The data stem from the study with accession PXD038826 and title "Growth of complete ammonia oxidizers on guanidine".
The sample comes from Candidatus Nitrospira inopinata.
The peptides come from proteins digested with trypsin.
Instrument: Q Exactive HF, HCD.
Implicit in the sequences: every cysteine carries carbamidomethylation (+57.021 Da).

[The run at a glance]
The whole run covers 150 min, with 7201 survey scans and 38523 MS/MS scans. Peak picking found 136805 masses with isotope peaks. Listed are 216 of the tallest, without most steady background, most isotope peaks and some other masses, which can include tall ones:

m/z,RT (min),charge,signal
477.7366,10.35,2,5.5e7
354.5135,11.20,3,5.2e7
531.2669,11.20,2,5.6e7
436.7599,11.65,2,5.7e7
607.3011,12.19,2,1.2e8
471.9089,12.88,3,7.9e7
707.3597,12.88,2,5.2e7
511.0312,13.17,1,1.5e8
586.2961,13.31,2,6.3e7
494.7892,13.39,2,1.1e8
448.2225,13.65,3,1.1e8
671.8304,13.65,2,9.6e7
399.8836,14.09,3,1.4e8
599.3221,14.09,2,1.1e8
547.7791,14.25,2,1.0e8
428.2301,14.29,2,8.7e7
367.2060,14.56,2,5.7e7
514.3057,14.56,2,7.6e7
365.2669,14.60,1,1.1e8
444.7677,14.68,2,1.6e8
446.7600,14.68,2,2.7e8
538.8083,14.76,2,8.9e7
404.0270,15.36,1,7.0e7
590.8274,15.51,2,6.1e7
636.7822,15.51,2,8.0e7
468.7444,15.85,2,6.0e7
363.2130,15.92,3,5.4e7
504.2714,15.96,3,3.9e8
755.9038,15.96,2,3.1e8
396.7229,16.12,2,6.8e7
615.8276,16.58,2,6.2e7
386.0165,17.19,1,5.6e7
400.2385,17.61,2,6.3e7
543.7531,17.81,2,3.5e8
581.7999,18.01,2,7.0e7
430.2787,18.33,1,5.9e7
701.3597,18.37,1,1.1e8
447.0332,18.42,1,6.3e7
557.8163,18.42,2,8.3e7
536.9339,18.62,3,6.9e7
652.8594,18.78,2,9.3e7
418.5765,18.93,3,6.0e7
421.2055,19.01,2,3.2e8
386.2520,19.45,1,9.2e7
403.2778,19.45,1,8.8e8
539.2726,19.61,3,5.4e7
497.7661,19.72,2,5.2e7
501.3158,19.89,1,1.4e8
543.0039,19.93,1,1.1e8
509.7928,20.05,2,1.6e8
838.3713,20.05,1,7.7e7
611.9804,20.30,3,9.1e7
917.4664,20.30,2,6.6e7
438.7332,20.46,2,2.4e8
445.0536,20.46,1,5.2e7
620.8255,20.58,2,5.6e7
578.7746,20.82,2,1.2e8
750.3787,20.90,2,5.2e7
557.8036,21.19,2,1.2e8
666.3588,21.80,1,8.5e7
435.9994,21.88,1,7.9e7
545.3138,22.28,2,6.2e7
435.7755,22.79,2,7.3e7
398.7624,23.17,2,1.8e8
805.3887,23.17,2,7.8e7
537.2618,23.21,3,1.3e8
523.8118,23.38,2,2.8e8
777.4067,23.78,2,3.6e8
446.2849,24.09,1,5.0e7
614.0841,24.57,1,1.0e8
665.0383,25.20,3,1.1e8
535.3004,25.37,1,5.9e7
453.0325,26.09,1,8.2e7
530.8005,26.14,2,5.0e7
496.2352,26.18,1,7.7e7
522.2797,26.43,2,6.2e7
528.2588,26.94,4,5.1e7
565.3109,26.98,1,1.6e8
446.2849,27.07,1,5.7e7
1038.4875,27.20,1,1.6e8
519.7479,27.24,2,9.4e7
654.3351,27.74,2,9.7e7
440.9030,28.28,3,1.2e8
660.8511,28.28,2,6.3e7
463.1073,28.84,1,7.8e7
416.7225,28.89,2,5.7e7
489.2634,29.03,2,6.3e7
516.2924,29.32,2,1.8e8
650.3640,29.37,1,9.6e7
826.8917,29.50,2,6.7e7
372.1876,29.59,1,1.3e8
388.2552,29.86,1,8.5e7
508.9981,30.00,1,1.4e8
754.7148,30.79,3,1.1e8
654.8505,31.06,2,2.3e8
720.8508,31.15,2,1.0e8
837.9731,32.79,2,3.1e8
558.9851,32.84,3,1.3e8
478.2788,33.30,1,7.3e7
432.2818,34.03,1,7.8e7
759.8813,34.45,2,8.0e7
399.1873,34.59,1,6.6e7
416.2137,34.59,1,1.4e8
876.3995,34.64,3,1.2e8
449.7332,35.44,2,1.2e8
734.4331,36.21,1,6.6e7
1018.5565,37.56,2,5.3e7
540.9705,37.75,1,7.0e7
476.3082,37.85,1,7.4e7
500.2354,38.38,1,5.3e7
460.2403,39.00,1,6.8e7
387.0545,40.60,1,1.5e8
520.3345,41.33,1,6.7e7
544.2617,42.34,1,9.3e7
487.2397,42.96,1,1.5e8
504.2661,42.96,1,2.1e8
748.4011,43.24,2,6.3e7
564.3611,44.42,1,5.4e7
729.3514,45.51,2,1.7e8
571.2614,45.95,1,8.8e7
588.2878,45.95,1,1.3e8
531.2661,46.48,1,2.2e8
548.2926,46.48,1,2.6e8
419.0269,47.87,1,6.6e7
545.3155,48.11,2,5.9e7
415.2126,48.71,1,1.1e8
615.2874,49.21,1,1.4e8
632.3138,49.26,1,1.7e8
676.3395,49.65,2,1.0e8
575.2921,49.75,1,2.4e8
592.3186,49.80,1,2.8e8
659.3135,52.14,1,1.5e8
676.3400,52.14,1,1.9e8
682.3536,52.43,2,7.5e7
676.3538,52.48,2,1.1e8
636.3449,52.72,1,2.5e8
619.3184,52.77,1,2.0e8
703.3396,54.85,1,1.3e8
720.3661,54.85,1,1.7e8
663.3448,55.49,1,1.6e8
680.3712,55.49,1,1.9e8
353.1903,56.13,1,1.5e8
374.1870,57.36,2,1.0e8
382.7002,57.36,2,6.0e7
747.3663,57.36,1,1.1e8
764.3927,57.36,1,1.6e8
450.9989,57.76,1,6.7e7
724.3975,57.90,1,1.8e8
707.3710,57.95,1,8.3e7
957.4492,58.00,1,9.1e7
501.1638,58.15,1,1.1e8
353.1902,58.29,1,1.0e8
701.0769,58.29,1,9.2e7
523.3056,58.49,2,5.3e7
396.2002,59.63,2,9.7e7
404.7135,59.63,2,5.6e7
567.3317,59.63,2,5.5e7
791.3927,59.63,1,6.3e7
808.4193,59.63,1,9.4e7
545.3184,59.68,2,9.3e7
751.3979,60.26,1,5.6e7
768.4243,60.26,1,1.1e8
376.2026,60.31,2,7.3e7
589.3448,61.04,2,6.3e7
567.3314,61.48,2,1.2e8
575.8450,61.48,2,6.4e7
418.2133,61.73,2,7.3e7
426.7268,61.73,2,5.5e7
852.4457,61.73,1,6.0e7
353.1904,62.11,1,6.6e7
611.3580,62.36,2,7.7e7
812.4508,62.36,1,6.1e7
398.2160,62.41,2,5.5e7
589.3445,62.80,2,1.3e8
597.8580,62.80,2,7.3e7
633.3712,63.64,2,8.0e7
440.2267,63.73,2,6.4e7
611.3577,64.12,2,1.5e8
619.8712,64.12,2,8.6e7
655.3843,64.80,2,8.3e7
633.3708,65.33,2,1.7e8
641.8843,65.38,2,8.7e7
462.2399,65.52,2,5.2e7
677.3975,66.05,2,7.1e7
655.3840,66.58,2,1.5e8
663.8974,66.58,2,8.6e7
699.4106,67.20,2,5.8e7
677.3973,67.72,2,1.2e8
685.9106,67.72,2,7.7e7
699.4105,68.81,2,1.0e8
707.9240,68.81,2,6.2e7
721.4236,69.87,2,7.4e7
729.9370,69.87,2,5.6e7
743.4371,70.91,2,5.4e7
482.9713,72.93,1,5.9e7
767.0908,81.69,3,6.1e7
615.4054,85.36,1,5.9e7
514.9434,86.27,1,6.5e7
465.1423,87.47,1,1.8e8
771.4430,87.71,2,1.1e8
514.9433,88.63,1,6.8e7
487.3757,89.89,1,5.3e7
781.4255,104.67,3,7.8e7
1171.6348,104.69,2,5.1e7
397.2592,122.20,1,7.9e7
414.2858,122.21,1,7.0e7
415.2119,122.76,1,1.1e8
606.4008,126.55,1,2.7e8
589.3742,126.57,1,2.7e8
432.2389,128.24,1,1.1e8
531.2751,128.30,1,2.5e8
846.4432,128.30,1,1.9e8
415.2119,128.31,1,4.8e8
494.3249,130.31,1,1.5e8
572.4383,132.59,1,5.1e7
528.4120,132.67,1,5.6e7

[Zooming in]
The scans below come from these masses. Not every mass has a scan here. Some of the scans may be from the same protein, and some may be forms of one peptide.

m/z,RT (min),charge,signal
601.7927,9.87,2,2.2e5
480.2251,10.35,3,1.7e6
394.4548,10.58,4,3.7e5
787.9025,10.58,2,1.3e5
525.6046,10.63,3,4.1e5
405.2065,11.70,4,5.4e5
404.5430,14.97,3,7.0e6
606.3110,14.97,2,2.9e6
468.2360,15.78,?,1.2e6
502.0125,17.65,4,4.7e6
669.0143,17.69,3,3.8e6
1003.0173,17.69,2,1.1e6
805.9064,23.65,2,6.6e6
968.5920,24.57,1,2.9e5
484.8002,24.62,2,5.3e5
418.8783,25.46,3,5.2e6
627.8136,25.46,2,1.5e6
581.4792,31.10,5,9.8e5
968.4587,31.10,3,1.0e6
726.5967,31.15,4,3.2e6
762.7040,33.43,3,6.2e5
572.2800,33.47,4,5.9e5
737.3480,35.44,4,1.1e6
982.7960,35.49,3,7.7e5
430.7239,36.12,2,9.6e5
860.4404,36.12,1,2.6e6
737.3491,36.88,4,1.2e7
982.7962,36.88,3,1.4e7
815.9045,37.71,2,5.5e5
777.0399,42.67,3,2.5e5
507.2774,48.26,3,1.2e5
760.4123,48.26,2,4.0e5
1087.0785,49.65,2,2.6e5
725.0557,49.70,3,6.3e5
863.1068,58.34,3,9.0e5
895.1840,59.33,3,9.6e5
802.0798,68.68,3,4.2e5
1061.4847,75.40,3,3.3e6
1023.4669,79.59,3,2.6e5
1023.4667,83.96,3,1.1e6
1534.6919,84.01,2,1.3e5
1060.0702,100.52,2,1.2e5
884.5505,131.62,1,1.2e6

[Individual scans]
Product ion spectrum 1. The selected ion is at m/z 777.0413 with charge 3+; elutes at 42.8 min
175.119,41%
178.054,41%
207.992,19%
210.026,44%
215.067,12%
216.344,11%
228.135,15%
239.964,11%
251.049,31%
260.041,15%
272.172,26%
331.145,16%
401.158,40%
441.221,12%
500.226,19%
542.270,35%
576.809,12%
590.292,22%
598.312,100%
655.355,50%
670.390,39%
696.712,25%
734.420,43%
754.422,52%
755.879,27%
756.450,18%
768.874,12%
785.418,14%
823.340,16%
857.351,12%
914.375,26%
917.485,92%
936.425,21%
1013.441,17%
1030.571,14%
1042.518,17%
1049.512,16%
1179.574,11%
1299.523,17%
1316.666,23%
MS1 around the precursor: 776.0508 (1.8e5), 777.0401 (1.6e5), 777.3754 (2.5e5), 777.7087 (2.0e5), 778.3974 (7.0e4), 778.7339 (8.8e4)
Interpreted peaks: 175.119 [y1] | 228.135 [internal-NI] | 401.158 [b3] | 441.221 [y3] | 500.226 [b4] | 542.270 [y4] | 655.355 [y5] | 754.422 [y6] | 857.351 [b8] | 914.375 [b9] | 917.485 [y7] | 936.425 [b18-NH3 2+] | 1013.441 [b10] | 1030.571 [y8] | 1316.666 [y11]
Sequences that fit:
1) [Carbamyl]-GYHVGDGQGVGDNIYVITHER: 0.80

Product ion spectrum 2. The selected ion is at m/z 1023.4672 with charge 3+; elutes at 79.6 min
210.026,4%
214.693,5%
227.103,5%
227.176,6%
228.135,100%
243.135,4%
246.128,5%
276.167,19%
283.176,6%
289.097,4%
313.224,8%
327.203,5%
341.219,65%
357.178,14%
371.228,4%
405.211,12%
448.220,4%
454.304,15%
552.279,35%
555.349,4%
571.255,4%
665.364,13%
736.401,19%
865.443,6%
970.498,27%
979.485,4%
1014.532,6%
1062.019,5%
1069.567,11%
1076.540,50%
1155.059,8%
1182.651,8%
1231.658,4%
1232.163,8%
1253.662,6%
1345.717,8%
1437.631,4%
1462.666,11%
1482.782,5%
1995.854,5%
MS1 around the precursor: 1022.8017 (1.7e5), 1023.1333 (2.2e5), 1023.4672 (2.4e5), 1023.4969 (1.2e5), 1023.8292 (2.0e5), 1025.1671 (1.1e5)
Interpreted peaks: 227.176 [b2] | 276.167 [y2] | 289.097 [internal-CGA] | 405.211 [y3] | 552.279 [y4] | 665.364 [y5] | 736.401 [y6] | 865.443 [y7] | 979.485 [y8] | 1076.540 [y9] | 1462.666 [y12]
Sequences that fit:
1) LLITDECISCGACLPECPNEAIFETR: 0.90

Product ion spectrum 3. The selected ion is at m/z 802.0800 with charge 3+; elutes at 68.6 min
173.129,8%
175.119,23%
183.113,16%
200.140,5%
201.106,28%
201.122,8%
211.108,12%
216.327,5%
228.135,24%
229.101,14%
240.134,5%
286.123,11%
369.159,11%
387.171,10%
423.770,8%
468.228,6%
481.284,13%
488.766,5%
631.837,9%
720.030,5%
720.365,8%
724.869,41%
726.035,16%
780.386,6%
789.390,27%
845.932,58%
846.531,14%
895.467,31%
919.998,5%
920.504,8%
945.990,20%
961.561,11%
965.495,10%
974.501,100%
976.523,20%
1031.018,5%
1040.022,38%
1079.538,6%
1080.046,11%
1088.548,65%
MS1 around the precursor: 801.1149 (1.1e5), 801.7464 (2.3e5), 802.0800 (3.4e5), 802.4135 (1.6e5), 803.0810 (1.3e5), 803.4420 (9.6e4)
Interpreted peaks: 173.129 [internal-TV-CO] | 175.119 [y1] | 183.113 [internal-TV-H2O] | 200.140 [a2] | 201.106 [internal-PM-CO] | 201.122 [internal-TV] | 211.108 [b2-NH3] | 228.135 [b2] | 229.101 [internal-PM] | 286.123 [internal-PMG] | 387.171 [internal-PMGT] | 423.770 [y7 2+] | 481.284 [y8 2+] | 631.837 [y10 2+] | 724.869 [y12 2+] | 726.035 [y19 3+] | 780.386 [y13-H2O 2+] | 789.390 [y13 2+] | 845.932 [y14 2+] | 846.531 [y7] | 895.467 [y15 2+] | 945.990 [y16 2+] | 961.561 [y8] | 965.495 [y17-H2O 2+] | 974.501 [y17 2+] | 1031.018 [y18-H2O 2+] | 1040.022 [y18 2+] | 1079.538 [y19-H2O 2+] | 1080.046 [y19-H2O 2+ M+1] | 1088.548 [y19 2+]
Sequences that fit:
1) LNPMGTVLEGEWDDVFAVVRR isolated at M+1: 0.99

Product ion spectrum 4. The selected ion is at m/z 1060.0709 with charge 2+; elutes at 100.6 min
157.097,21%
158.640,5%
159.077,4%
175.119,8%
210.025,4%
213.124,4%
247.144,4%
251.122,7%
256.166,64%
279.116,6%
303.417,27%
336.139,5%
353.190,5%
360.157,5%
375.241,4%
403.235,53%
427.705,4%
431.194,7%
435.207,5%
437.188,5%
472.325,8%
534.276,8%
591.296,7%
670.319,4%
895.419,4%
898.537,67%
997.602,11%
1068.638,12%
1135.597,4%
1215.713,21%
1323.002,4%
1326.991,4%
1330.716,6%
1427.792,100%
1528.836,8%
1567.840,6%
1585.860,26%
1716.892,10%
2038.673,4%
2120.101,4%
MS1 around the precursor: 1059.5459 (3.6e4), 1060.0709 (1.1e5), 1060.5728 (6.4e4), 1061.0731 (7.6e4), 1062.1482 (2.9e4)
Interpreted peaks: 157.097 [b1] | 159.077 [internal-GT] | 175.119 [y1] | 247.144 [internal-VF] | 251.122 [internal-FM-CO] | 256.166 [b2] | 279.116 [internal-FM] | 336.139 [internal-FMG] | 360.157 [internal-PDF] | 375.241 [a3] | 403.235 [b3] | 431.194 [internal-PDFA] | 435.207 [internal-VFMG] | 437.188 [internal-FMGT] | 472.325 [y4] | 534.276 [b4] | 591.296 [b5] | 898.537 [y8] | 997.602 [y9] | 1068.638 [y10] | 1215.713 [y11] | 1427.792 [y13] | 1528.836 [y14] | 1567.840 [y15-H2O] | 1585.860 [y15] | 1716.892 [y16]
Sequences that fit:
1) [Carbamyl]-IVFMGTPDFAVPSLEALLR: 0.90

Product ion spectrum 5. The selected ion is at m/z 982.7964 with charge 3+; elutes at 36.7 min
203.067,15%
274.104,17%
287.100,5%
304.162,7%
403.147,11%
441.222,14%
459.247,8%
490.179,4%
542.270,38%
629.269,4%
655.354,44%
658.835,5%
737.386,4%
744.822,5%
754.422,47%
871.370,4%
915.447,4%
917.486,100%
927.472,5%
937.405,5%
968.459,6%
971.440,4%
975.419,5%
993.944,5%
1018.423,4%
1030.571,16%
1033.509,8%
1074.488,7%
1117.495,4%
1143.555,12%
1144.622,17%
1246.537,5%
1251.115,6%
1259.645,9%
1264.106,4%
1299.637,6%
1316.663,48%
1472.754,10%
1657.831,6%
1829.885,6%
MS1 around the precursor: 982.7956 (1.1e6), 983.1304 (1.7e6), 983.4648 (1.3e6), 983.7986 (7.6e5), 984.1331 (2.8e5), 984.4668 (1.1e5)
Interpreted peaks: 203.067 [b2] | 274.104 [b3] | 287.100 [internal-GDN] | 304.162 [y2] | 403.147 [b4] | 441.222 [y3] | 459.247 [y7 2+] | 490.179 [b5] | 542.270 [y4] | 655.354 [y5] | 658.835 [y11 2+] | 754.422 [y6] | 915.447 [y17 2+] | 917.486 [y7] | 1018.423 [b9] | 1030.571 [y8] | 1033.509 [y19 2+] | 1117.495 [b10] | 1143.555 [y21 2+] | 1144.622 [y9] | 1259.645 [y10] | 1264.106 [y23-NH3 2+] | 1299.637 [y11-NH3] | 1316.663 [y11] | 1472.754 [y13] | 1657.831 [y15] | 1829.885 [y17]
Sequences that fit:
1) SDAESK[Carbamyl]GYHVGDGQGVGDNIYVITHER: 0.90

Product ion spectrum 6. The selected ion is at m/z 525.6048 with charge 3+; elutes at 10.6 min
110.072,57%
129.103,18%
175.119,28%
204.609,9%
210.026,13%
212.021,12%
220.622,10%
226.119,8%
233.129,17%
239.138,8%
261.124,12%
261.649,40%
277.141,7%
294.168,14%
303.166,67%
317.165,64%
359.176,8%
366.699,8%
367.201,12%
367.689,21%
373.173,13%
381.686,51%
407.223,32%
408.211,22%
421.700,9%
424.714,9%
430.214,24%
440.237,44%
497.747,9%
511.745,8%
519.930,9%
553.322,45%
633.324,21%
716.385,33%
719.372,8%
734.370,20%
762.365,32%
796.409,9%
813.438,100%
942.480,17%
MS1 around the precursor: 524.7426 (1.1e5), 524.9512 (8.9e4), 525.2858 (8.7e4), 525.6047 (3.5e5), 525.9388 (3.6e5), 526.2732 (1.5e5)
Interpreted peaks: 110.072 [imm(H)] | 175.119 [y1] | 204.609 [b3 2+] | 220.622 [y3 2+] | 226.119 [internal-PQ] | 233.129 [internal-PY-CO] | 261.124 [internal-PY] | 277.141 [b2-NH3] | 294.168 [b2] | 317.165 [b5 2+] | 373.173 [b6-NH3 2+] | 381.686 [b6 2+] | 407.223 [y6 2+] | 408.211 [b3] | 421.700 [b7-NH3 2+] | 430.214 [b7 2+] | 440.237 [y3] | 511.745 [b8 2+] | 519.930 [p-NH3 3+] | 553.322 [y4] | 633.324 [b5] | 716.385 [y5] | 719.372 [y11 2+] | 734.370 [a6] | 762.365 [b6] | 796.409 [y6-NH3] | 813.438 [y6] | 942.480 [y7]
Sequences that fit:
1) HRNPQEPYIHQR: 0.99

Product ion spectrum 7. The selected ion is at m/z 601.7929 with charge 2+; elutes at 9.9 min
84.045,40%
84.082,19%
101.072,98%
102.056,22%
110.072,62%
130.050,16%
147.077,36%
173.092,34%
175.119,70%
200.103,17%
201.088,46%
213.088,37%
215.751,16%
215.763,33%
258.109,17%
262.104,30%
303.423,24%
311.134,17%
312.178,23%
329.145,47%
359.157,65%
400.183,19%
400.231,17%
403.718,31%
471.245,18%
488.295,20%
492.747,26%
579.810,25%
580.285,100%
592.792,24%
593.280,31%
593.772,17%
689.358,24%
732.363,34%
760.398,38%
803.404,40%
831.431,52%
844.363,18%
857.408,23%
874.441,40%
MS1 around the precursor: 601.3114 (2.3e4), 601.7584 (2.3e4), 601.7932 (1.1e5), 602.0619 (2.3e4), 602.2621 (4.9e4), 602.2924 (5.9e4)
Interpreted peaks: 84.045 [imm(E-H2O)] | 101.072 [imm(Q)] | 102.056 [imm(E)] | 173.092 [a2] | 175.119 [y1] | 201.088 [b2] | 311.134 [b3-H2O] | 329.145 [b3] | 400.183 [b4] | 400.231 [y3-NH3] | 488.295 [y4] | 492.747 [y9-H2O 2+] | 592.792 [p-H2O 2+] | 593.280 [p-NH3 2+] | 732.363 [y6] | 803.404 [y7] | 857.408 [y8-NH3] | 874.441 [y8]
Sequences that fit:
1) AEQAAEDAK[Carbamyl]AR: 0.90

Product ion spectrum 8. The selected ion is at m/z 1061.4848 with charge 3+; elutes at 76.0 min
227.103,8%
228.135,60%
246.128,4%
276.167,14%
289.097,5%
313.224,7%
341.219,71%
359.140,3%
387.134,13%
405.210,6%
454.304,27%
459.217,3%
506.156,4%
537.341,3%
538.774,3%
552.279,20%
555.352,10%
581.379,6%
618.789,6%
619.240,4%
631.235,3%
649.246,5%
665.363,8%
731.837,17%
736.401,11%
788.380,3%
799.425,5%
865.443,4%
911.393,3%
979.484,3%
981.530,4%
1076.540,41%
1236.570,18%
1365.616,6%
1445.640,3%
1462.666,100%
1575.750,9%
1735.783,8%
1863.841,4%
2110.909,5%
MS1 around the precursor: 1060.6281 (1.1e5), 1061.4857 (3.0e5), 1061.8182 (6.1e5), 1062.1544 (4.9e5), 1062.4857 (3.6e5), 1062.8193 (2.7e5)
Against scan 2, the neutral mass is about 114.05 Da heavier. The peaks in common include scan 2's y3, y4, y5, y6, y7, y8, y9 and y12. Shifted by that mass: scan 2's b2 to 341.219 (b3 here).
Interpreted peaks: 227.103 [internal-PE] | 228.135 [b2] | 276.167 [y2] | 289.097 [internal-CGA] | 313.224 [a3] | 341.219 [b3] | 387.134 [internal-PEC] | 405.210 [y3] | 454.304 [b4] | 506.156 [internal-TDEC] | 537.341 [b5-H2O] | 538.774 [y9 2+] | 552.279 [y4] | 555.352 [b5] | 618.789 [y10 2+] | 665.363 [y5] | 731.837 [y12 2+] | 736.401 [y6] | 788.380 [y13 2+] | 799.425 [b7] | 865.443 [y7] | 979.484 [y8] | 1076.540 [y9] | 1236.570 [y10] | 1365.616 [y11] | 1445.640 [y12-NH3] | 1462.666 [y12] | 1575.750 [y13] | 1735.783 [y14] | 1863.841 [y16] | 2110.909 [y18]
Sequences that fit:
1) [Carbamyl]-ALLITDECISCGACLPECPNEAIFETR: 0.90

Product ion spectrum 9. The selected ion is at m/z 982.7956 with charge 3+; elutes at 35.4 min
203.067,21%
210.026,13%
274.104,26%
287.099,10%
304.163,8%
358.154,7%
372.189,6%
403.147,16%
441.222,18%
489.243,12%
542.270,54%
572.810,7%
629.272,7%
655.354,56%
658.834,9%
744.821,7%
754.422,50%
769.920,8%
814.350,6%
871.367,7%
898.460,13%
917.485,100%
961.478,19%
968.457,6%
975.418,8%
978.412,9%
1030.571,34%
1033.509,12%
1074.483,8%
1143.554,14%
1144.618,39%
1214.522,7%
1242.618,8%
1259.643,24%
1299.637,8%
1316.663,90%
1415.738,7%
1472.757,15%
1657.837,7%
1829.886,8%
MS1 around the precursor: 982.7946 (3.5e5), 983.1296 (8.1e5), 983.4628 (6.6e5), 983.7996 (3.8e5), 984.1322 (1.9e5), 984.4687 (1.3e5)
Same precursor as scan 5. Shared peaks include that scan's y10, y11, y11 2+, y13, y15, y17, y19 2+ and y21 2+.
Interpreted peaks: 203.067 [b2] | 274.104 [b3] | 287.099 [internal-GDN] | 304.163 [y2] | 358.154 [internal-GYH] | 403.147 [b4] | 441.222 [y3] | 542.270 [y4] | 572.810 [y9 2+] | 655.354 [y5] | 658.834 [y11 2+] | 754.422 [y6] | 917.485 [y7] | 1030.571 [y8] | 1033.509 [y19 2+] | 1143.554 [y21 2+] | 1144.618 [y9] | 1242.618 [y10-NH3] | 1259.643 [y10] | 1299.637 [y11-NH3] | 1316.663 [y11] | 1415.738 [y12] | 1472.757 [y13] | 1657.837 [y15] | 1829.886 [y17]
Sequences that fit:
1) SDAESK[Carbamyl]GYHVGDGQGVGDNIYVITHER: 0.90

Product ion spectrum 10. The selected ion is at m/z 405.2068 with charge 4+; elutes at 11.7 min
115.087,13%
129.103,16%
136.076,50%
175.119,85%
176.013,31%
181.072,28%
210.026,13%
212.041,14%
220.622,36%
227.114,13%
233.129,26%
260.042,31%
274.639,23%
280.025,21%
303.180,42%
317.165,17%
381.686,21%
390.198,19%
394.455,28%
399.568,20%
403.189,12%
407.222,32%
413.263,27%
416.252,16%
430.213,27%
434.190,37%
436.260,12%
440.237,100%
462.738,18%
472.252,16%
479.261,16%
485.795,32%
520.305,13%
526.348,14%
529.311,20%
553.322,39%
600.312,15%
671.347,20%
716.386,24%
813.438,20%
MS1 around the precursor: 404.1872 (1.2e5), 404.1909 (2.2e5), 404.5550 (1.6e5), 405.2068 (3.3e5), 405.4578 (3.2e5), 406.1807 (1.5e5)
Compared with scan 6, the neutral mass is about 43.01 Da heavier. The peaks in common include scan 6's y1, y3, y3 2+, y4, y5, y6 and y6 2+. Moved by the same mass, divided by the ion's charge: scan 6's b6 2+ to 403.189.
Interpreted peaks: 136.076 [imm(Y)] | 175.119 [y1] | 181.072 [b1] | 220.622 [y3 2+] | 274.639 [b4 2+] | 303.180 [y2] | 403.189 [b6 2+] | 407.222 [y6 2+] | 434.190 [b3-NH3] | 440.237 [y3] | 462.738 [y7-H2O 2+] | 553.322 [y4] | 716.386 [y5] | 813.438 [y6]
Sequences that fit:
1) [Carbamyl]-HRNPQEPYIHQR: 0.80

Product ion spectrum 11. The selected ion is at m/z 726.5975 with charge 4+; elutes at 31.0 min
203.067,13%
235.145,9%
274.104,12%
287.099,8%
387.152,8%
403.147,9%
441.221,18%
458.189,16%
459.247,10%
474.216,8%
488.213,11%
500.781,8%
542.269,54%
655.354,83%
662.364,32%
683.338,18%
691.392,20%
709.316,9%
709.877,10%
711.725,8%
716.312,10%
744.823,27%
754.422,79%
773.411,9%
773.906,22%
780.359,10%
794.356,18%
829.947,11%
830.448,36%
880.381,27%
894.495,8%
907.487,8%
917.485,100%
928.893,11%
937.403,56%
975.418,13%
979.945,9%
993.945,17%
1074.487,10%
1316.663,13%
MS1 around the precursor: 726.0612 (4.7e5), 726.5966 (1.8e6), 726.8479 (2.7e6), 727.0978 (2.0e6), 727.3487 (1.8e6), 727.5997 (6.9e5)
Compared with scan 9, this peptide measures about 43.00 Da lighter. Recurring here: that scan's b3, b4, y3, y4, y5, y6, y7 and y11.
Interpreted peaks: 203.067 [b2] | 274.104 [b3] | 287.099 [internal-GDN] | 403.147 [b4] | 441.221 [y3] | 459.247 [y7 2+] | 488.213 [b9 2+] | 542.269 [y4] | 655.354 [y5] | 716.312 [b14 2+] | 744.823 [b15 2+] | 754.422 [y6] | 794.356 [b16 2+] | 880.381 [b18 2+] | 917.485 [y7] | 928.893 [b19-NH3 2+] | 937.403 [b19 2+] | 975.418 [b9] | 993.945 [b20 2+] | 1074.487 [b10] | 1316.663 [y11]
Sequences that fit:
1) SDAESKGYHVGDGQGVGDNIYVITHER: 0.99

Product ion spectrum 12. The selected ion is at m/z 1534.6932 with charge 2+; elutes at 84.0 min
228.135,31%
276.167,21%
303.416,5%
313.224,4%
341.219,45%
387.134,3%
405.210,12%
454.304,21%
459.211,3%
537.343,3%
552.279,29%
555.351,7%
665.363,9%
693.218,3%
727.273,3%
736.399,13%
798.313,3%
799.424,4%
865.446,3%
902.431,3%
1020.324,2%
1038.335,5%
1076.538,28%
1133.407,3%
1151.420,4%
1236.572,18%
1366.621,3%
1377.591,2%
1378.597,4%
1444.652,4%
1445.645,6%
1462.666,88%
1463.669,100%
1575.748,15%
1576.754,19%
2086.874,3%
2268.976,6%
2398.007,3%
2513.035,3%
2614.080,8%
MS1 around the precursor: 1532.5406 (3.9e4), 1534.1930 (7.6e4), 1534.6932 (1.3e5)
The same neutral mass as scan 2, in a different charge state, but 4 min later. The peaks in common include scan 2's y2, y3, y4, y5, y6, y7, y9 and y12.
Interpreted peaks: 276.167 [y2] | 387.134 [internal-PEC] | 405.210 [y3] | 459.211 [internal-ITDE] | 552.279 [y4] | 665.363 [y5] | 727.273 [internal-PECPNE] | 736.399 [y6] | 865.446 [y7] | 1076.538 [y9] | 1236.572 [y10] | 1444.652 [y12-H2O] | 1445.645 [y12-NH3] | 1462.666 [y12] | 1463.669 [y12 M+1] | 1575.748 [y13] | 1576.754 [y13 M+1]
Sequences that fit:
1) LLITDECISCGACLPECPNEAIFETR: 0.90

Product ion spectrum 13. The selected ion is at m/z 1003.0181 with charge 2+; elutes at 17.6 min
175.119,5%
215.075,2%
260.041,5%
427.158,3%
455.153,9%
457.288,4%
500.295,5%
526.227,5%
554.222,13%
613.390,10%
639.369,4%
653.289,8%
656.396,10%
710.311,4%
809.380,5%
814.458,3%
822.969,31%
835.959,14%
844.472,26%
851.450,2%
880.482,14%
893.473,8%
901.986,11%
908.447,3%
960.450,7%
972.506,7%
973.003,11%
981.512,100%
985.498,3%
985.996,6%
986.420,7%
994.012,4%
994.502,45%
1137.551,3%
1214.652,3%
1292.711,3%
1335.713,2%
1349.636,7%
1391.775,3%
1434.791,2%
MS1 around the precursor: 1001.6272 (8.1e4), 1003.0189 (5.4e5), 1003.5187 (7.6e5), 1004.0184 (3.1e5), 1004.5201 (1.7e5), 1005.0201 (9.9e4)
Interpreted peaks: 175.119 [y1] | 427.158 [a4] | 455.153 [b4] | 500.295 [y4] | 526.227 [a5] | 554.222 [b5] | 639.369 [y5-NH3] | 653.289 [b6] | 656.396 [y5] | 710.311 [b7] | 809.380 [b8] | 835.959 [y15-NH3 2+] | 844.472 [y15 2+] | 851.450 [y7-NH3] | 893.473 [y16-NH3 2+] | 901.986 [y16 2+] | 908.447 [b9] | 994.012 [p-H2O 2+] | 994.502 [p-NH3 2+] | 1137.551 [b11] | 1335.713 [y12-NH3] | 1349.636 [b13] | 1434.791 [y13-NH3]
Sequences that fit:
1) SDDHVVGVVTQPDRPK[Carbamyl]GR: 0.90

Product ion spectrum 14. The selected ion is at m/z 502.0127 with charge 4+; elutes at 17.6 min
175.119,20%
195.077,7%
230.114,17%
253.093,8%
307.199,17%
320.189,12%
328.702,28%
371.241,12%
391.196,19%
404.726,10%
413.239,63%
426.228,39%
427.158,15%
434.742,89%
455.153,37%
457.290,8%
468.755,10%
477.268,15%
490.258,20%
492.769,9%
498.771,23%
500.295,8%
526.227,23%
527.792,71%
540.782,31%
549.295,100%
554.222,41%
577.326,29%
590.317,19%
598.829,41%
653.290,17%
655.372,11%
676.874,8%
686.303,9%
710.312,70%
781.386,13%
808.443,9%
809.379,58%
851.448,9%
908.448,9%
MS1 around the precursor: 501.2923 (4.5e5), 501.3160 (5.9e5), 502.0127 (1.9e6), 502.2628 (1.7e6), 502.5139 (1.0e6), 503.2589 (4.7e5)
Same neutral mass as scan 13, in a different charge state and at about the same time. Recurring here: scan 13's b4, b5, b6, b7, b8, b9, y1 and y4.
Interpreted peaks: 175.119 [y1] | 230.114 [internal-TQ] | 253.093 [internal-DH] | 320.189 [y5-NH3 2+] | 328.702 [y5 2+] | 426.228 [y7-NH3 2+] | 427.158 [a4] | 434.742 [y7 2+] | 455.153 [b4] | 490.258 [y8-NH3 2+] | 498.771 [y8 2+] | 500.295 [y4] | 526.227 [a5] | 540.782 [y9-NH3 2+] | 549.295 [y9 2+] | 554.222 [b5] | 590.317 [y10-NH3 2+] | 598.829 [y10 2+] | 653.290 [b6] | 676.874 [y12 2+] | 710.312 [b7] | 781.386 [a8] | 809.379 [b8] | 851.448 [y7-NH3] | 908.448 [b9]
Sequences that fit:
1) SDDHVVGVVTQPDRPK[Carbamyl]GR: 0.85

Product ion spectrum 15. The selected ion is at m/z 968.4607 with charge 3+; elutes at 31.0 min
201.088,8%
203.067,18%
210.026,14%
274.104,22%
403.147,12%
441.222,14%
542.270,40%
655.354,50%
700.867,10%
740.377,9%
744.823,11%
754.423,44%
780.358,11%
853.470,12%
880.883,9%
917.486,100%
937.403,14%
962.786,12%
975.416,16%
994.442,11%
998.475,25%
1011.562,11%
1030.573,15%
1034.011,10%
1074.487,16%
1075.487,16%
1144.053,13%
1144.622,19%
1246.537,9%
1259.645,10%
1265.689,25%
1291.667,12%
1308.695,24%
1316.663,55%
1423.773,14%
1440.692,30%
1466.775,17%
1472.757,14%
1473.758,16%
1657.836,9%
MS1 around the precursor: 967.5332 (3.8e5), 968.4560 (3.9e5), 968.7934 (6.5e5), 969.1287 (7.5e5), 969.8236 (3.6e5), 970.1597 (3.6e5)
The same neutral mass as scan 11, at another charge and at about the same time. Shared peaks include scan 11's b15 2+, b19 2+, y3, y4, y5, y6, y7 and y11.
Interpreted peaks: 201.088 [internal-AE] | 203.067 [b2] | 274.104 [b3] | 403.147 [b4] | 441.222 [y3] | 542.270 [y4] | 655.354 [y5] | 744.823 [b15 2+] | 754.423 [y6] | 917.486 [y7] | 937.403 [b19 2+] | 962.786 [p-NH3 3+] | 975.416 [b9] | 1030.573 [y8] | 1074.487 [b10] | 1075.487 [b21 2+] | 1144.622 [y9] | 1246.537 [b12] | 1259.645 [y10] | 1316.663 [y11] | 1472.757 [y13] | 1473.758 [y13 M+1] | 1657.836 [y15]
Sequences that fit:
1) SDAESKGYHVGDGQGVGDNIYVITHER: 0.99

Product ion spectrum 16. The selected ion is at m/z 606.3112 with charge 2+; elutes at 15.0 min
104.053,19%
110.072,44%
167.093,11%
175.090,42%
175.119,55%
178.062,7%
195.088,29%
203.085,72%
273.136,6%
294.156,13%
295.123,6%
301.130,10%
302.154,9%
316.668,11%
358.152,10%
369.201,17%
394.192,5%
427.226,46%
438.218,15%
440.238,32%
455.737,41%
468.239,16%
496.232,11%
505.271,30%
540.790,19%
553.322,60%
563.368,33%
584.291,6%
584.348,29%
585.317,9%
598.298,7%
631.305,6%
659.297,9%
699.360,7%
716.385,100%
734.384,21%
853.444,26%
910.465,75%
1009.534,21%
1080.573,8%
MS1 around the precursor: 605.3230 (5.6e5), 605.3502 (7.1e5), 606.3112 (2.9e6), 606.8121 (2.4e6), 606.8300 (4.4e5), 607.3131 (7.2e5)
Interpreted peaks: 104.053 [imm(M)] | 110.072 [imm(H)] | 167.093 [internal-GH-CO] | 175.090 [a2] | 175.119 [y1] | 195.088 [internal-GH] | 203.085 [b2] | 273.136 [internal-HY-CO] | 294.156 [internal-VGH] | 301.130 [internal-HY] | 302.154 [b3] | 358.152 [internal-GHY] | 369.201 [y3] | 427.226 [y7 2+] | 440.238 [y4] | 455.737 [y8 2+] | 468.239 [a5] | 496.232 [b5] | 505.271 [y9 2+] | 540.790 [y10 2+] | 553.322 [y5] | 631.305 [a6] | 659.297 [b6] | 699.360 [y6-NH3] | 716.385 [y6] | 853.444 [y7] | 910.465 [y8] | 1009.534 [y9] | 1080.573 [y10]
Sequences that fit:
1) MAVGHYLAGHR: 0.99

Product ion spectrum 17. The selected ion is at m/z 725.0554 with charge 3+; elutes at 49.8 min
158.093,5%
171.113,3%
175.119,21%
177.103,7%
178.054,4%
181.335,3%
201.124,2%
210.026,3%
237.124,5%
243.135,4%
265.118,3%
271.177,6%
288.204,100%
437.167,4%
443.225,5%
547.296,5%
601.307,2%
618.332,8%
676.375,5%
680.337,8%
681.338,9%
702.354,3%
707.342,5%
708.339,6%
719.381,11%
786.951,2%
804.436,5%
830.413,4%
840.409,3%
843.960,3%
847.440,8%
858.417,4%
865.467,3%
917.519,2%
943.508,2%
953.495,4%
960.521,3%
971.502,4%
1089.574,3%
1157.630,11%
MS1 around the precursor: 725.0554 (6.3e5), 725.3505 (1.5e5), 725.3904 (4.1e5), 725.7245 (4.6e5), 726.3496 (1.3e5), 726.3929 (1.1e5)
Interpreted peaks: 158.093 [y1-NH3] | 171.113 [b2] | 175.119 [y1] | 547.296 [y4] | 601.307 [y5-NH3] | 618.332 [y5] | 702.354 [y6-NH3] | 719.381 [y6] | 830.413 [y7-NH3] | 840.409 [b9-H2O] | 847.440 [y7] | 858.417 [b9] | 943.508 [a10] | 953.495 [b10-H2O] | 960.521 [y8] | 971.502 [b10] | 1089.574 [y9]
Sequences that fit:
1) VATGEGTLELLEIQTANSK[Carbamyl]R: 0.90

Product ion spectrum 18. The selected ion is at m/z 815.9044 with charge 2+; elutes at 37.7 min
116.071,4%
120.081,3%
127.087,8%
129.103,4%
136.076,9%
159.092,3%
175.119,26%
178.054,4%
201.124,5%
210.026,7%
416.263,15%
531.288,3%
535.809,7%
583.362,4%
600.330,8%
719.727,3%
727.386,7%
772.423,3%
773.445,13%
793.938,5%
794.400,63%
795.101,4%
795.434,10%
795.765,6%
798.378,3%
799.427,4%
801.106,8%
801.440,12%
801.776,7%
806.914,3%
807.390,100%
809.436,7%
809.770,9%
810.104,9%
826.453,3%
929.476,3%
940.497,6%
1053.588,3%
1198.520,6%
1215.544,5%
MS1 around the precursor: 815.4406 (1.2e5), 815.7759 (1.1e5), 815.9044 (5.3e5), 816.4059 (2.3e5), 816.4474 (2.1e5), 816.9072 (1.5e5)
Interpreted peaks: 175.119 [y1] | 416.263 [y3] | 531.288 [y4] | 535.809 [y9 2+] | 600.330 [y10 2+] | 727.386 [y6-NH3] | 807.390 [p-NH3 2+] | 826.453 [y7-NH3] | 940.497 [y8-NH3] | 1053.588 [y9-NH3] | 1198.520 [b10-NH3] | 1215.544 [b10]
Sequences that fit:
1) [Carbamyl]-MQEELNVGRDIQR: 0.40

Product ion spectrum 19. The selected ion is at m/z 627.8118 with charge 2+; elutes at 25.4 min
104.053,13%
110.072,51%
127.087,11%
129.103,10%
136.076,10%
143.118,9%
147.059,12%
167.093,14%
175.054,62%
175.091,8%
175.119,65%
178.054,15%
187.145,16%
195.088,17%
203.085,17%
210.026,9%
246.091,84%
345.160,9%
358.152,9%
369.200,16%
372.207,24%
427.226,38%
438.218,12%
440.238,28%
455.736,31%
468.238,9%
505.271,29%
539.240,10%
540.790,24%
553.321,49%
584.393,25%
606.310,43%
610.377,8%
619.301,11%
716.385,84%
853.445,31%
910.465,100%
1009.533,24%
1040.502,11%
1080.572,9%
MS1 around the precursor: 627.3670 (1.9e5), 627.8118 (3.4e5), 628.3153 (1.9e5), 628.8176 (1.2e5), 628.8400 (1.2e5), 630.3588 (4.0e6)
Against scan 16, this peptide measures about 43.00 Da heavier. Recurring here: that scan's y7, y7 2+, y8, y8 2+, y9, y9 2+, y10 and y10 2+. Shifted by that mass: scan 16's b2 to 246.091, b3 to 345.160, b5 to 539.240.
Interpreted peaks: 104.053 [imm(M)] | 110.072 [imm(H)] | 136.076 [imm(Y)] | 147.059 [a1] | 167.093 [internal-GH-CO] | 175.054 [b1] | 175.119 [y1] | 195.088 [internal-GH] | 246.091 [b2] | 345.160 [b3] | 358.152 [internal-GHY] | 369.200 [y3] | 427.226 [y7 2+] | 440.238 [y4] | 455.736 [y8 2+] | 505.271 [y9 2+] | 539.240 [b5] | 540.790 [y10 2+] | 553.321 [y5] | 619.301 [p-NH3 2+] | 716.385 [y6] | 853.445 [y7] | 910.465 [y8] | 1009.533 [y9] | 1080.572 [y10]
Sequences that fit:
1) [Carbamyl]-MAVGHYLAGHR: 0.90

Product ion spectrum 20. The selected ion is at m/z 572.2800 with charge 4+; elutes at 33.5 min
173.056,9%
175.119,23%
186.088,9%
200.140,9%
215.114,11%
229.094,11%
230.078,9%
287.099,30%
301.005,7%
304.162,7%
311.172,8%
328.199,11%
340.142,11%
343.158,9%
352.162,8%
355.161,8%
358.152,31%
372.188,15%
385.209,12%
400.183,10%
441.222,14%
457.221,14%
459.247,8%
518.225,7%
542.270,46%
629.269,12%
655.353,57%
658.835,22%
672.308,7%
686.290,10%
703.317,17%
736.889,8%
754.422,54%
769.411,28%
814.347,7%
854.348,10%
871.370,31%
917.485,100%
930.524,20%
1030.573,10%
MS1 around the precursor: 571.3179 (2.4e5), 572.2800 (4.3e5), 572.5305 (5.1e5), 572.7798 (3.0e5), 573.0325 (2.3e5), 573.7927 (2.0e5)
Compared with scan 15, the neutral mass is about 617.27 Da lighter. Shared peaks include that scan's y3, y4, y5, y6, y7 and y8. Moved by the same mass: that scan's b9 to 358.152 (b3 here), b10 to 457.221 (b4 here), b12 to 629.269 (b6 here).
Interpreted peaks: 173.056 [internal-GD] | 175.119 [y1] | 186.088 [internal-GQ] | 230.078 [internal-DN] | 287.099 [internal-GDN] | 304.162 [y2] | 340.142 [b3-H2O] | 358.152 [b3] | 400.183 [internal-GDNI] | 441.222 [y3] | 457.221 [b4] | 459.247 [y7 2+] | 542.270 [y4] | 629.269 [b6] | 655.353 [y5] | 658.835 [y11 2+] | 686.290 [b7] | 754.422 [y6] | 814.347 [b8] | 854.348 [b9-NH3] | 871.370 [b9] | 917.485 [y7] | 1030.573 [y8]
Sequences that fit:
1) GYHVGDGQGVGDNIYVITHER: 0.99

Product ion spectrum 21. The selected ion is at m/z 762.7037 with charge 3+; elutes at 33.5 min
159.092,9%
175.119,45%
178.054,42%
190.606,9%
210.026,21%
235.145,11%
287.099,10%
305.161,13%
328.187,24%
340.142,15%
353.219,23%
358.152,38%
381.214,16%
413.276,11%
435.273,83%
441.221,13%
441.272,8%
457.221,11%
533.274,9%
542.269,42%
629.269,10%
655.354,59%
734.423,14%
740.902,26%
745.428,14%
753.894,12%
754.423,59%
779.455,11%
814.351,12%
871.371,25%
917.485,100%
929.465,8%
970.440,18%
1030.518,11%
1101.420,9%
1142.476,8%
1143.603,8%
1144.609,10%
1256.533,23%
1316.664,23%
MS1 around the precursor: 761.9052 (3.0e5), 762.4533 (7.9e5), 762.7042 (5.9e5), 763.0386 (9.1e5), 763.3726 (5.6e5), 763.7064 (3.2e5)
Same neutral mass as scan 20, at another charge and at about the same time. Shared peaks include scan 20's b8, b9, y1, y3, y4, y5, y6 and y7.
Interpreted peaks: 175.119 [y1] | 287.099 [internal-GDN] | 340.142 [b3-H2O] | 358.152 [b3] | 441.221 [y3] | 457.221 [b4] | 542.269 [y4] | 629.269 [b6] | 655.354 [y5] | 754.423 [y6] | 814.351 [b8] | 871.371 [b9] | 917.485 [y7] | 970.440 [b10] | 1144.609 [y9] | 1256.533 [b13] | 1316.664 [y11]
Sequences that fit:
1) GYHVGDGQGVGDNIYVITHER: 0.99

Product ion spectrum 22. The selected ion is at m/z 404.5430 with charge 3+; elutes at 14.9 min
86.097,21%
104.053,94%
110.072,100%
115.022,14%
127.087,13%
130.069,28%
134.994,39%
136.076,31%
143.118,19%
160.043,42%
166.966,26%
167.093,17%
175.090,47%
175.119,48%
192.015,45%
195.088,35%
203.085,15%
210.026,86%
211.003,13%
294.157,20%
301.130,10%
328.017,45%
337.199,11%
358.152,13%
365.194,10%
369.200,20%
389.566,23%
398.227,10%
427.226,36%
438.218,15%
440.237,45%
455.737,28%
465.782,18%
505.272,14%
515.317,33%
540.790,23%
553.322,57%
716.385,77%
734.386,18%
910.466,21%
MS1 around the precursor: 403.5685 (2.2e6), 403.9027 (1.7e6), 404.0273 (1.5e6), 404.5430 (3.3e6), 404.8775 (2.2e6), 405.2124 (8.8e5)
Same neutral mass as scan 16, at another charge and at about the same time. Recurring here: scan 16's y4, y5, y6, y7 2+, y8, y8 2+, y9 2+ and y10 2+.
Interpreted peaks: 86.097 [imm(L/I)] | 104.053 [imm(M)] | 110.072 [imm(H)] | 136.076 [imm(Y)] | 167.093 [internal-GH-CO] | 175.090 [a2] | 175.119 [y1] | 195.088 [internal-GH] | 203.085 [b2] | 294.157 [internal-VGH] | 301.130 [internal-HY] | 358.152 [internal-GHY] | 365.194 [internal-AVGH] | 369.200 [y3] | 427.226 [y7 2+] | 440.237 [y4] | 455.737 [y8 2+] | 505.272 [y9 2+] | 540.790 [y10 2+] | 553.322 [y5] | 716.385 [y6] | 910.466 [y8]
Sequences that fit:
1) MAVGHYLAGHR: 0.99

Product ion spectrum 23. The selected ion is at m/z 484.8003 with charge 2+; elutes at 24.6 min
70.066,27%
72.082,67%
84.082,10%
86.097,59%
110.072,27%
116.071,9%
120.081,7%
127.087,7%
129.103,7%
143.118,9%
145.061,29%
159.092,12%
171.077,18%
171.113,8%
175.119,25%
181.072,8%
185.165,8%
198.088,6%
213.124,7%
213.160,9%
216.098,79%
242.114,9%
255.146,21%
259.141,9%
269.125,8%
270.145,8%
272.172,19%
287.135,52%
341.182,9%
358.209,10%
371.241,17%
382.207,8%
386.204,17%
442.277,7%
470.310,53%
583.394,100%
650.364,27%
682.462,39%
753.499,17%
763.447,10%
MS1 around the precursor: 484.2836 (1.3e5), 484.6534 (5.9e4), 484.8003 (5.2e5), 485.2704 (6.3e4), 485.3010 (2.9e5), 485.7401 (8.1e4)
Interpreted peaks: 70.066 [imm(P)] | 72.082 [imm(V)] | 86.097 [imm(L/I)] | 143.118 [internal-AV-CO] | 145.061 [b2] | 171.113 [internal-AV] | 175.119 [y1] | 185.165 [internal-VI-CO] | 198.088 [b3-H2O] | 213.160 [internal-VI] | 216.098 [b3] | 255.146 [y2-NH3] | 259.141 [a4] | 269.125 [b4-H2O] | 272.172 [y2] | 287.135 [b4] | 358.209 [a5] | 371.241 [y3] | 386.204 [b5] | 470.310 [y4] | 583.394 [y5] | 682.462 [y6] | 753.499 [y7]
Sequences that fit:
1) SGAAVIVVPR: 0.99

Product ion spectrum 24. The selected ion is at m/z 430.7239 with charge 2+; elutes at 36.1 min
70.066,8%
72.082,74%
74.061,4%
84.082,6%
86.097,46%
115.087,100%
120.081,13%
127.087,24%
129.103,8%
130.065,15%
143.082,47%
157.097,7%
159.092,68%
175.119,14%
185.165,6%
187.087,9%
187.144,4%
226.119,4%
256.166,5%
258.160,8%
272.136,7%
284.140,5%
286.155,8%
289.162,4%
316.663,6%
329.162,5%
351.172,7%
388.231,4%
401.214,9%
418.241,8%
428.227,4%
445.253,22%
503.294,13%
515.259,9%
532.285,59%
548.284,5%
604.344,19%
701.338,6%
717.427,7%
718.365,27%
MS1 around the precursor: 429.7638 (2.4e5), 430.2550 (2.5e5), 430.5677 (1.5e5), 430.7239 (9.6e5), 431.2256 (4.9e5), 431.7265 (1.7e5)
Interpreted peaks: 72.082 [imm(V)] | 115.087 [a1] | 129.103 [internal-GV-CO] | 143.082 [b1] | 157.097 [internal-GV] | 159.092 [imm(W)] | 272.136 [y2-NH3] | 289.162 [y2] | 329.162 [b2] | 351.172 [y6-NH3 2+] | 388.231 [y3] | 428.227 [y4-NH3] | 445.253 [y4] | 515.259 [y5-NH3] | 532.285 [y5] | 701.338 [y6-NH3] | 718.365 [y6]
Sequences that fit:
1) [Carbamyl]-VWSGVRN: 0.90

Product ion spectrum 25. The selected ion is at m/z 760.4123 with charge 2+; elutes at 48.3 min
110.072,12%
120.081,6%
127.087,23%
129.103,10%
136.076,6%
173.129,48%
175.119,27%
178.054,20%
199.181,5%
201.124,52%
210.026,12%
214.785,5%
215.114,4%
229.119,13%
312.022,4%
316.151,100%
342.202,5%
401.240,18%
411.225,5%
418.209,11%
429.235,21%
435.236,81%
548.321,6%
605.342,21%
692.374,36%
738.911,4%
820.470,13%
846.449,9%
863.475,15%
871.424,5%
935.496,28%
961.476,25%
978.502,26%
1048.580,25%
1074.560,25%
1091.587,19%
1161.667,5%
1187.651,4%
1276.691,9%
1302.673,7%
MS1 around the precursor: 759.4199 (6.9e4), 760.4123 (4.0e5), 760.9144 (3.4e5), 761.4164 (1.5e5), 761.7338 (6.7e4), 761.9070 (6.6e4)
Interpreted peaks: 136.076 [imm(Y)] | 173.129 [a2] | 175.119 [y1] | 201.124 [b2] | 229.119 [internal-LD] | 316.151 [b3] | 342.202 [internal-LDI] | 401.240 [a4] | 411.225 [b4-H2O] | 418.209 [y3-NH3] | 429.235 [b4] | 435.236 [y3] | 548.321 [y4] | 605.342 [y5] | 692.374 [y6] | 846.449 [y7-NH3] | 863.475 [y7] | 961.476 [y8-NH3] | 978.502 [y8] | 1074.560 [y9-NH3] | 1091.587 [y9] | 1187.651 [y10-NH3] | 1302.673 [y11-NH3]
Sequences that fit:
1) SLDIIDK[Carbamyl]SGIPYR: 0.90

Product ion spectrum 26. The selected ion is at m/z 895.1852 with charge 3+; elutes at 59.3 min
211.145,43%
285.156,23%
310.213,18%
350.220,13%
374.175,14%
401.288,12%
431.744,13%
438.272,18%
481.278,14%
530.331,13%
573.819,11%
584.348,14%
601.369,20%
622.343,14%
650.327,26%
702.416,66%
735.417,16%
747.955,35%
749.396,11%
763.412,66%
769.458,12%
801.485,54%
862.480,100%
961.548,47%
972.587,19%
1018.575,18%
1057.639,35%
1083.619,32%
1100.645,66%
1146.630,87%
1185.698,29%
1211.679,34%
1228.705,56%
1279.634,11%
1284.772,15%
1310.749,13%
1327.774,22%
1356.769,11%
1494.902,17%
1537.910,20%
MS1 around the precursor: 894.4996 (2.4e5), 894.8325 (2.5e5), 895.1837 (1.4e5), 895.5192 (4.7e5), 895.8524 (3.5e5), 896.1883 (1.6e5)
Interpreted peaks: 211.145 [internal-PL] | 285.156 [internal-VGQ] | 310.213 [internal-PLV] | 350.220 [b3] | 401.288 [y3] | 431.744 [b9 2+] | 438.272 [internal-QPLV] | 481.278 [b10 2+] | 530.331 [y4] | 573.819 [b12 2+] | 601.369 [y5] | 622.343 [b13 2+] | 650.327 [b7] | 702.416 [y6] | 735.417 [a8] | 763.412 [b8] | 769.458 [y14 2+] | 801.485 [y7] | 862.480 [b9] | 961.548 [b10] | 972.587 [y8] | 1018.575 [b11] | 1083.619 [y10-NH3] | 1100.645 [y10] | 1146.630 [b12] | 1211.679 [y11-NH3] | 1228.705 [y11] | 1310.749 [y12-NH3] | 1327.774 [y12] | 1356.769 [b14] | 1537.910 [y14]
Sequences that fit:
1) LVHGDAGLVVGQPLVQGAK[Carbamyl]VTAEILR: 0.90

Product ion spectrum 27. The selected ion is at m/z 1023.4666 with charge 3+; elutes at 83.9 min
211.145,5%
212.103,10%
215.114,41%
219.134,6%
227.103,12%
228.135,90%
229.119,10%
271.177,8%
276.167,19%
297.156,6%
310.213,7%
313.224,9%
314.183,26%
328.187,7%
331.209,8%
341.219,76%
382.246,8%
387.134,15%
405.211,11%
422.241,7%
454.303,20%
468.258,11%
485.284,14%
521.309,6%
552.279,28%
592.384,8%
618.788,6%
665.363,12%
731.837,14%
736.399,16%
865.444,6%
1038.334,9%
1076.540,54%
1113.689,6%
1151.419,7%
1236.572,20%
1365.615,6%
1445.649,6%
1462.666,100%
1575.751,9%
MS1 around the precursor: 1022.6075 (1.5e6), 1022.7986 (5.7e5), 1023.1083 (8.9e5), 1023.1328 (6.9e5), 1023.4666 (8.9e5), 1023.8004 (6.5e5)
The same precursor as scan 2, but 4 min later. Shared peaks include scan 2's y2, y3, y4, y5, y6, y7, y9 and y12.
Interpreted peaks: 211.145 [internal-LP] | 212.103 [internal-PN] | 227.103 [internal-PE] | 276.167 [y2] | 387.134 [internal-PEC] | 405.211 [y3] | 552.279 [y4] | 618.788 [y10 2+] | 665.363 [y5] | 731.837 [y12 2+] | 736.399 [y6] | 865.444 [y7] | 1076.540 [y9] | 1236.572 [y10] | 1365.615 [y11] | 1445.649 [y12-NH3] | 1462.666 [y12] | 1575.751 [y13]
Sequences that fit:
1) LLITDECISCGACLPECPNEAIFETR: 0.90

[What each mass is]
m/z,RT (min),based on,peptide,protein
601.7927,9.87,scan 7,AEQAAEDAK[Carbamyl]AR,Anti-sigma factor antagonist (A0A0S4KSZ5)
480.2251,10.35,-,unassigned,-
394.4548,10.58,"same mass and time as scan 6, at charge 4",HRNPQEPYIHQR,Anti-sigma factor antagonist (A0A0S4KSZ5)
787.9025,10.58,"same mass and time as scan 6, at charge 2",HRNPQEPYIHQR,Anti-sigma factor antagonist (A0A0S4KSZ5)
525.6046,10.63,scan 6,HRNPQEPYIHQR,Anti-sigma factor antagonist (A0A0S4KSZ5)
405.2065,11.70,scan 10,[Carbamyl]-HRNPQEPYIHQR (uncertain),"Anti-sigma factor antagonist (A0A0S4KSZ5), if the peptide is right"
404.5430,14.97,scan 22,MAVGHYLAGHR,fmt
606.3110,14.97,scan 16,MAVGHYLAGHR,fmt
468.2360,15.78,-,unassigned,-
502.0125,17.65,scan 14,SDDHVVGVVTQPDRPK[Carbamyl]GR,fmt
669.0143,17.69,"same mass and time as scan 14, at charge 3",SDDHVVGVVTQPDRPK[Carbamyl]GR,fmt
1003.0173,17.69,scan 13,SDDHVVGVVTQPDRPK[Carbamyl]GR,fmt
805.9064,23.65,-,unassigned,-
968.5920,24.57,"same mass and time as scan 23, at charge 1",SGAAVIVVPR,Anti-sigma factor antagonist (A0A0S4KSZ5)
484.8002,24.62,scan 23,SGAAVIVVPR,Anti-sigma factor antagonist (A0A0S4KSZ5)
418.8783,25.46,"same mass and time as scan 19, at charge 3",[Carbamyl]-MAVGHYLAGHR,fmt
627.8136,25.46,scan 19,[Carbamyl]-MAVGHYLAGHR,fmt
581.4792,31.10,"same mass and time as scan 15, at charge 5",SDAESKGYHVGDGQGVGDNIYVITHER,Uncharacterized ferredoxin-like protein HI_0527 (A0A0S4KRC3)
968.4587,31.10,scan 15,SDAESKGYHVGDGQGVGDNIYVITHER,Uncharacterized ferredoxin-like protein HI_0527 (A0A0S4KRC3)
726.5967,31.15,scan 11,SDAESKGYHVGDGQGVGDNIYVITHER,Uncharacterized ferredoxin-like protein HI_0527 (A0A0S4KRC3)
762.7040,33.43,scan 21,GYHVGDGQGVGDNIYVITHER,Uncharacterized ferredoxin-like protein HI_0527 (A0A0S4KRC3)
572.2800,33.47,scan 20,GYHVGDGQGVGDNIYVITHER,Uncharacterized ferredoxin-like protein HI_0527 (A0A0S4KRC3)
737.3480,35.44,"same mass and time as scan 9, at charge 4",SDAESK[Carbamyl]GYHVGDGQGVGDNIYVITHER,Uncharacterized ferredoxin-like protein HI_0527 (A0A0S4KRC3)
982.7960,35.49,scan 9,SDAESK[Carbamyl]GYHVGDGQGVGDNIYVITHER,Uncharacterized ferredoxin-like protein HI_0527 (A0A0S4KRC3)
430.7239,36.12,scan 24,[Carbamyl]-VWSGVRN,Uncharacterized ferredoxin-like protein HI_0527 (A0A0S4KRC3)
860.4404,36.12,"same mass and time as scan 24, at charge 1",[Carbamyl]-VWSGVRN,Uncharacterized ferredoxin-like protein HI_0527 (A0A0S4KRC3)
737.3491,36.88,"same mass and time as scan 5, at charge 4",SDAESK[Carbamyl]GYHVGDGQGVGDNIYVITHER,Uncharacterized ferredoxin-like protein HI_0527 (A0A0S4KRC3)
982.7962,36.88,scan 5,SDAESK[Carbamyl]GYHVGDGQGVGDNIYVITHER,Uncharacterized ferredoxin-like protein HI_0527 (A0A0S4KRC3)
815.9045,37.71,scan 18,[Carbamyl]-MQEELNVGRDIQR (only a guess),"Anti-sigma factor antagonist (A0A0S4KSZ5), if the peptide is right"
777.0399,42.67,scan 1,[Carbamyl]-GYHVGDGQGVGDNIYVITHER (uncertain),"Uncharacterized ferredoxin-like protein HI_0527 (A0A0S4KRC3), if the peptide is right"
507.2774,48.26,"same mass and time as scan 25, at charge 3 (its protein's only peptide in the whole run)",SLDIIDK[Carbamyl]SGIPYR,Thiamine-binding protein domain-containing protein (A0A0S4L1H6) (rests on one peptide)
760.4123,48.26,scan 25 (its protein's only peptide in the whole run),SLDIIDK[Carbamyl]SGIPYR,Thiamine-binding protein domain-containing protein (A0A0S4L1H6) (rests on one peptide)
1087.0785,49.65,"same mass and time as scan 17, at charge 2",VATGEGTLELLEIQTANSK[Carbamyl]R,fmt
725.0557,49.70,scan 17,VATGEGTLELLEIQTANSK[Carbamyl]R,fmt
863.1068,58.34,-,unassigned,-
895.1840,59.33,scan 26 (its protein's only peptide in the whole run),LVHGDAGLVVGQPLVQGAK[Carbamyl]VTAEILR,rplU (rests on one peptide)
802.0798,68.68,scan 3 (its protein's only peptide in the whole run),LNPMGTVLEGEWDDVFAVVRR isolated at M+1,Thiamine-binding protein domain-containing protein (A0A0S4L1H6) (rests on one peptide)
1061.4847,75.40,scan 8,[Carbamyl]-ALLITDECISCGACLPECPNEAIFETR,Uncharacterized ferredoxin-like protein HI_0527 (A0A0S4KRC3)
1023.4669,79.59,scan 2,LLITDECISCGACLPECPNEAIFETR,Uncharacterized ferredoxin-like protein HI_0527 (A0A0S4KRC3)
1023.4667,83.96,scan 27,LLITDECISCGACLPECPNEAIFETR,Uncharacterized ferredoxin-like protein HI_0527 (A0A0S4KRC3)
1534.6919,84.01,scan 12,LLITDECISCGACLPECPNEAIFETR,Uncharacterized ferredoxin-like protein HI_0527 (A0A0S4KRC3)
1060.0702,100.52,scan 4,[Carbamyl]-IVFMGTPDFAVPSLEALLR,fmt
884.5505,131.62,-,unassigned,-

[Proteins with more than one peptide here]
- Scans 2, 5, 8, 9, 11, 12, 15, 20, 21, 24 and 27: 5 peptides of Uncharacterized ferredoxin-like protein HI_0527 (NITINOP_0793, A0A0S4KRC3, Candidatus Nitrospira). These scans cover residues 2-55 and 109-115 of its 115 residues. Scan 1 may belong here too.
- Scans 3 and 25: 2 peptides of Thiamine-binding protein domain-containing protein (NITINOP_2886, A0A0S4L1H6, Candidatus Nitrospira). These scans cover residues 24-57 of its 102 residues.
- Scans 4, 13, 14, 16, 17, 19 and 22: 4 peptides of Methionyl-tRNA formyltransferase (fmt, A0A0S4KV64, Candidatus Nitrospira). These scans cover residues 3-39 and 271-301 of its 312 residues.
- Scans 6, 7 and 23: 3 peptides of Anti-sigma factor antagonist (NITINOP_1425, A0A0S4KSZ5, Candidatus Nitrospira). These scans cover residues 319-330, 361-371 and 816-825 of its 922 residues. Scans 10 and 18 may belong here too.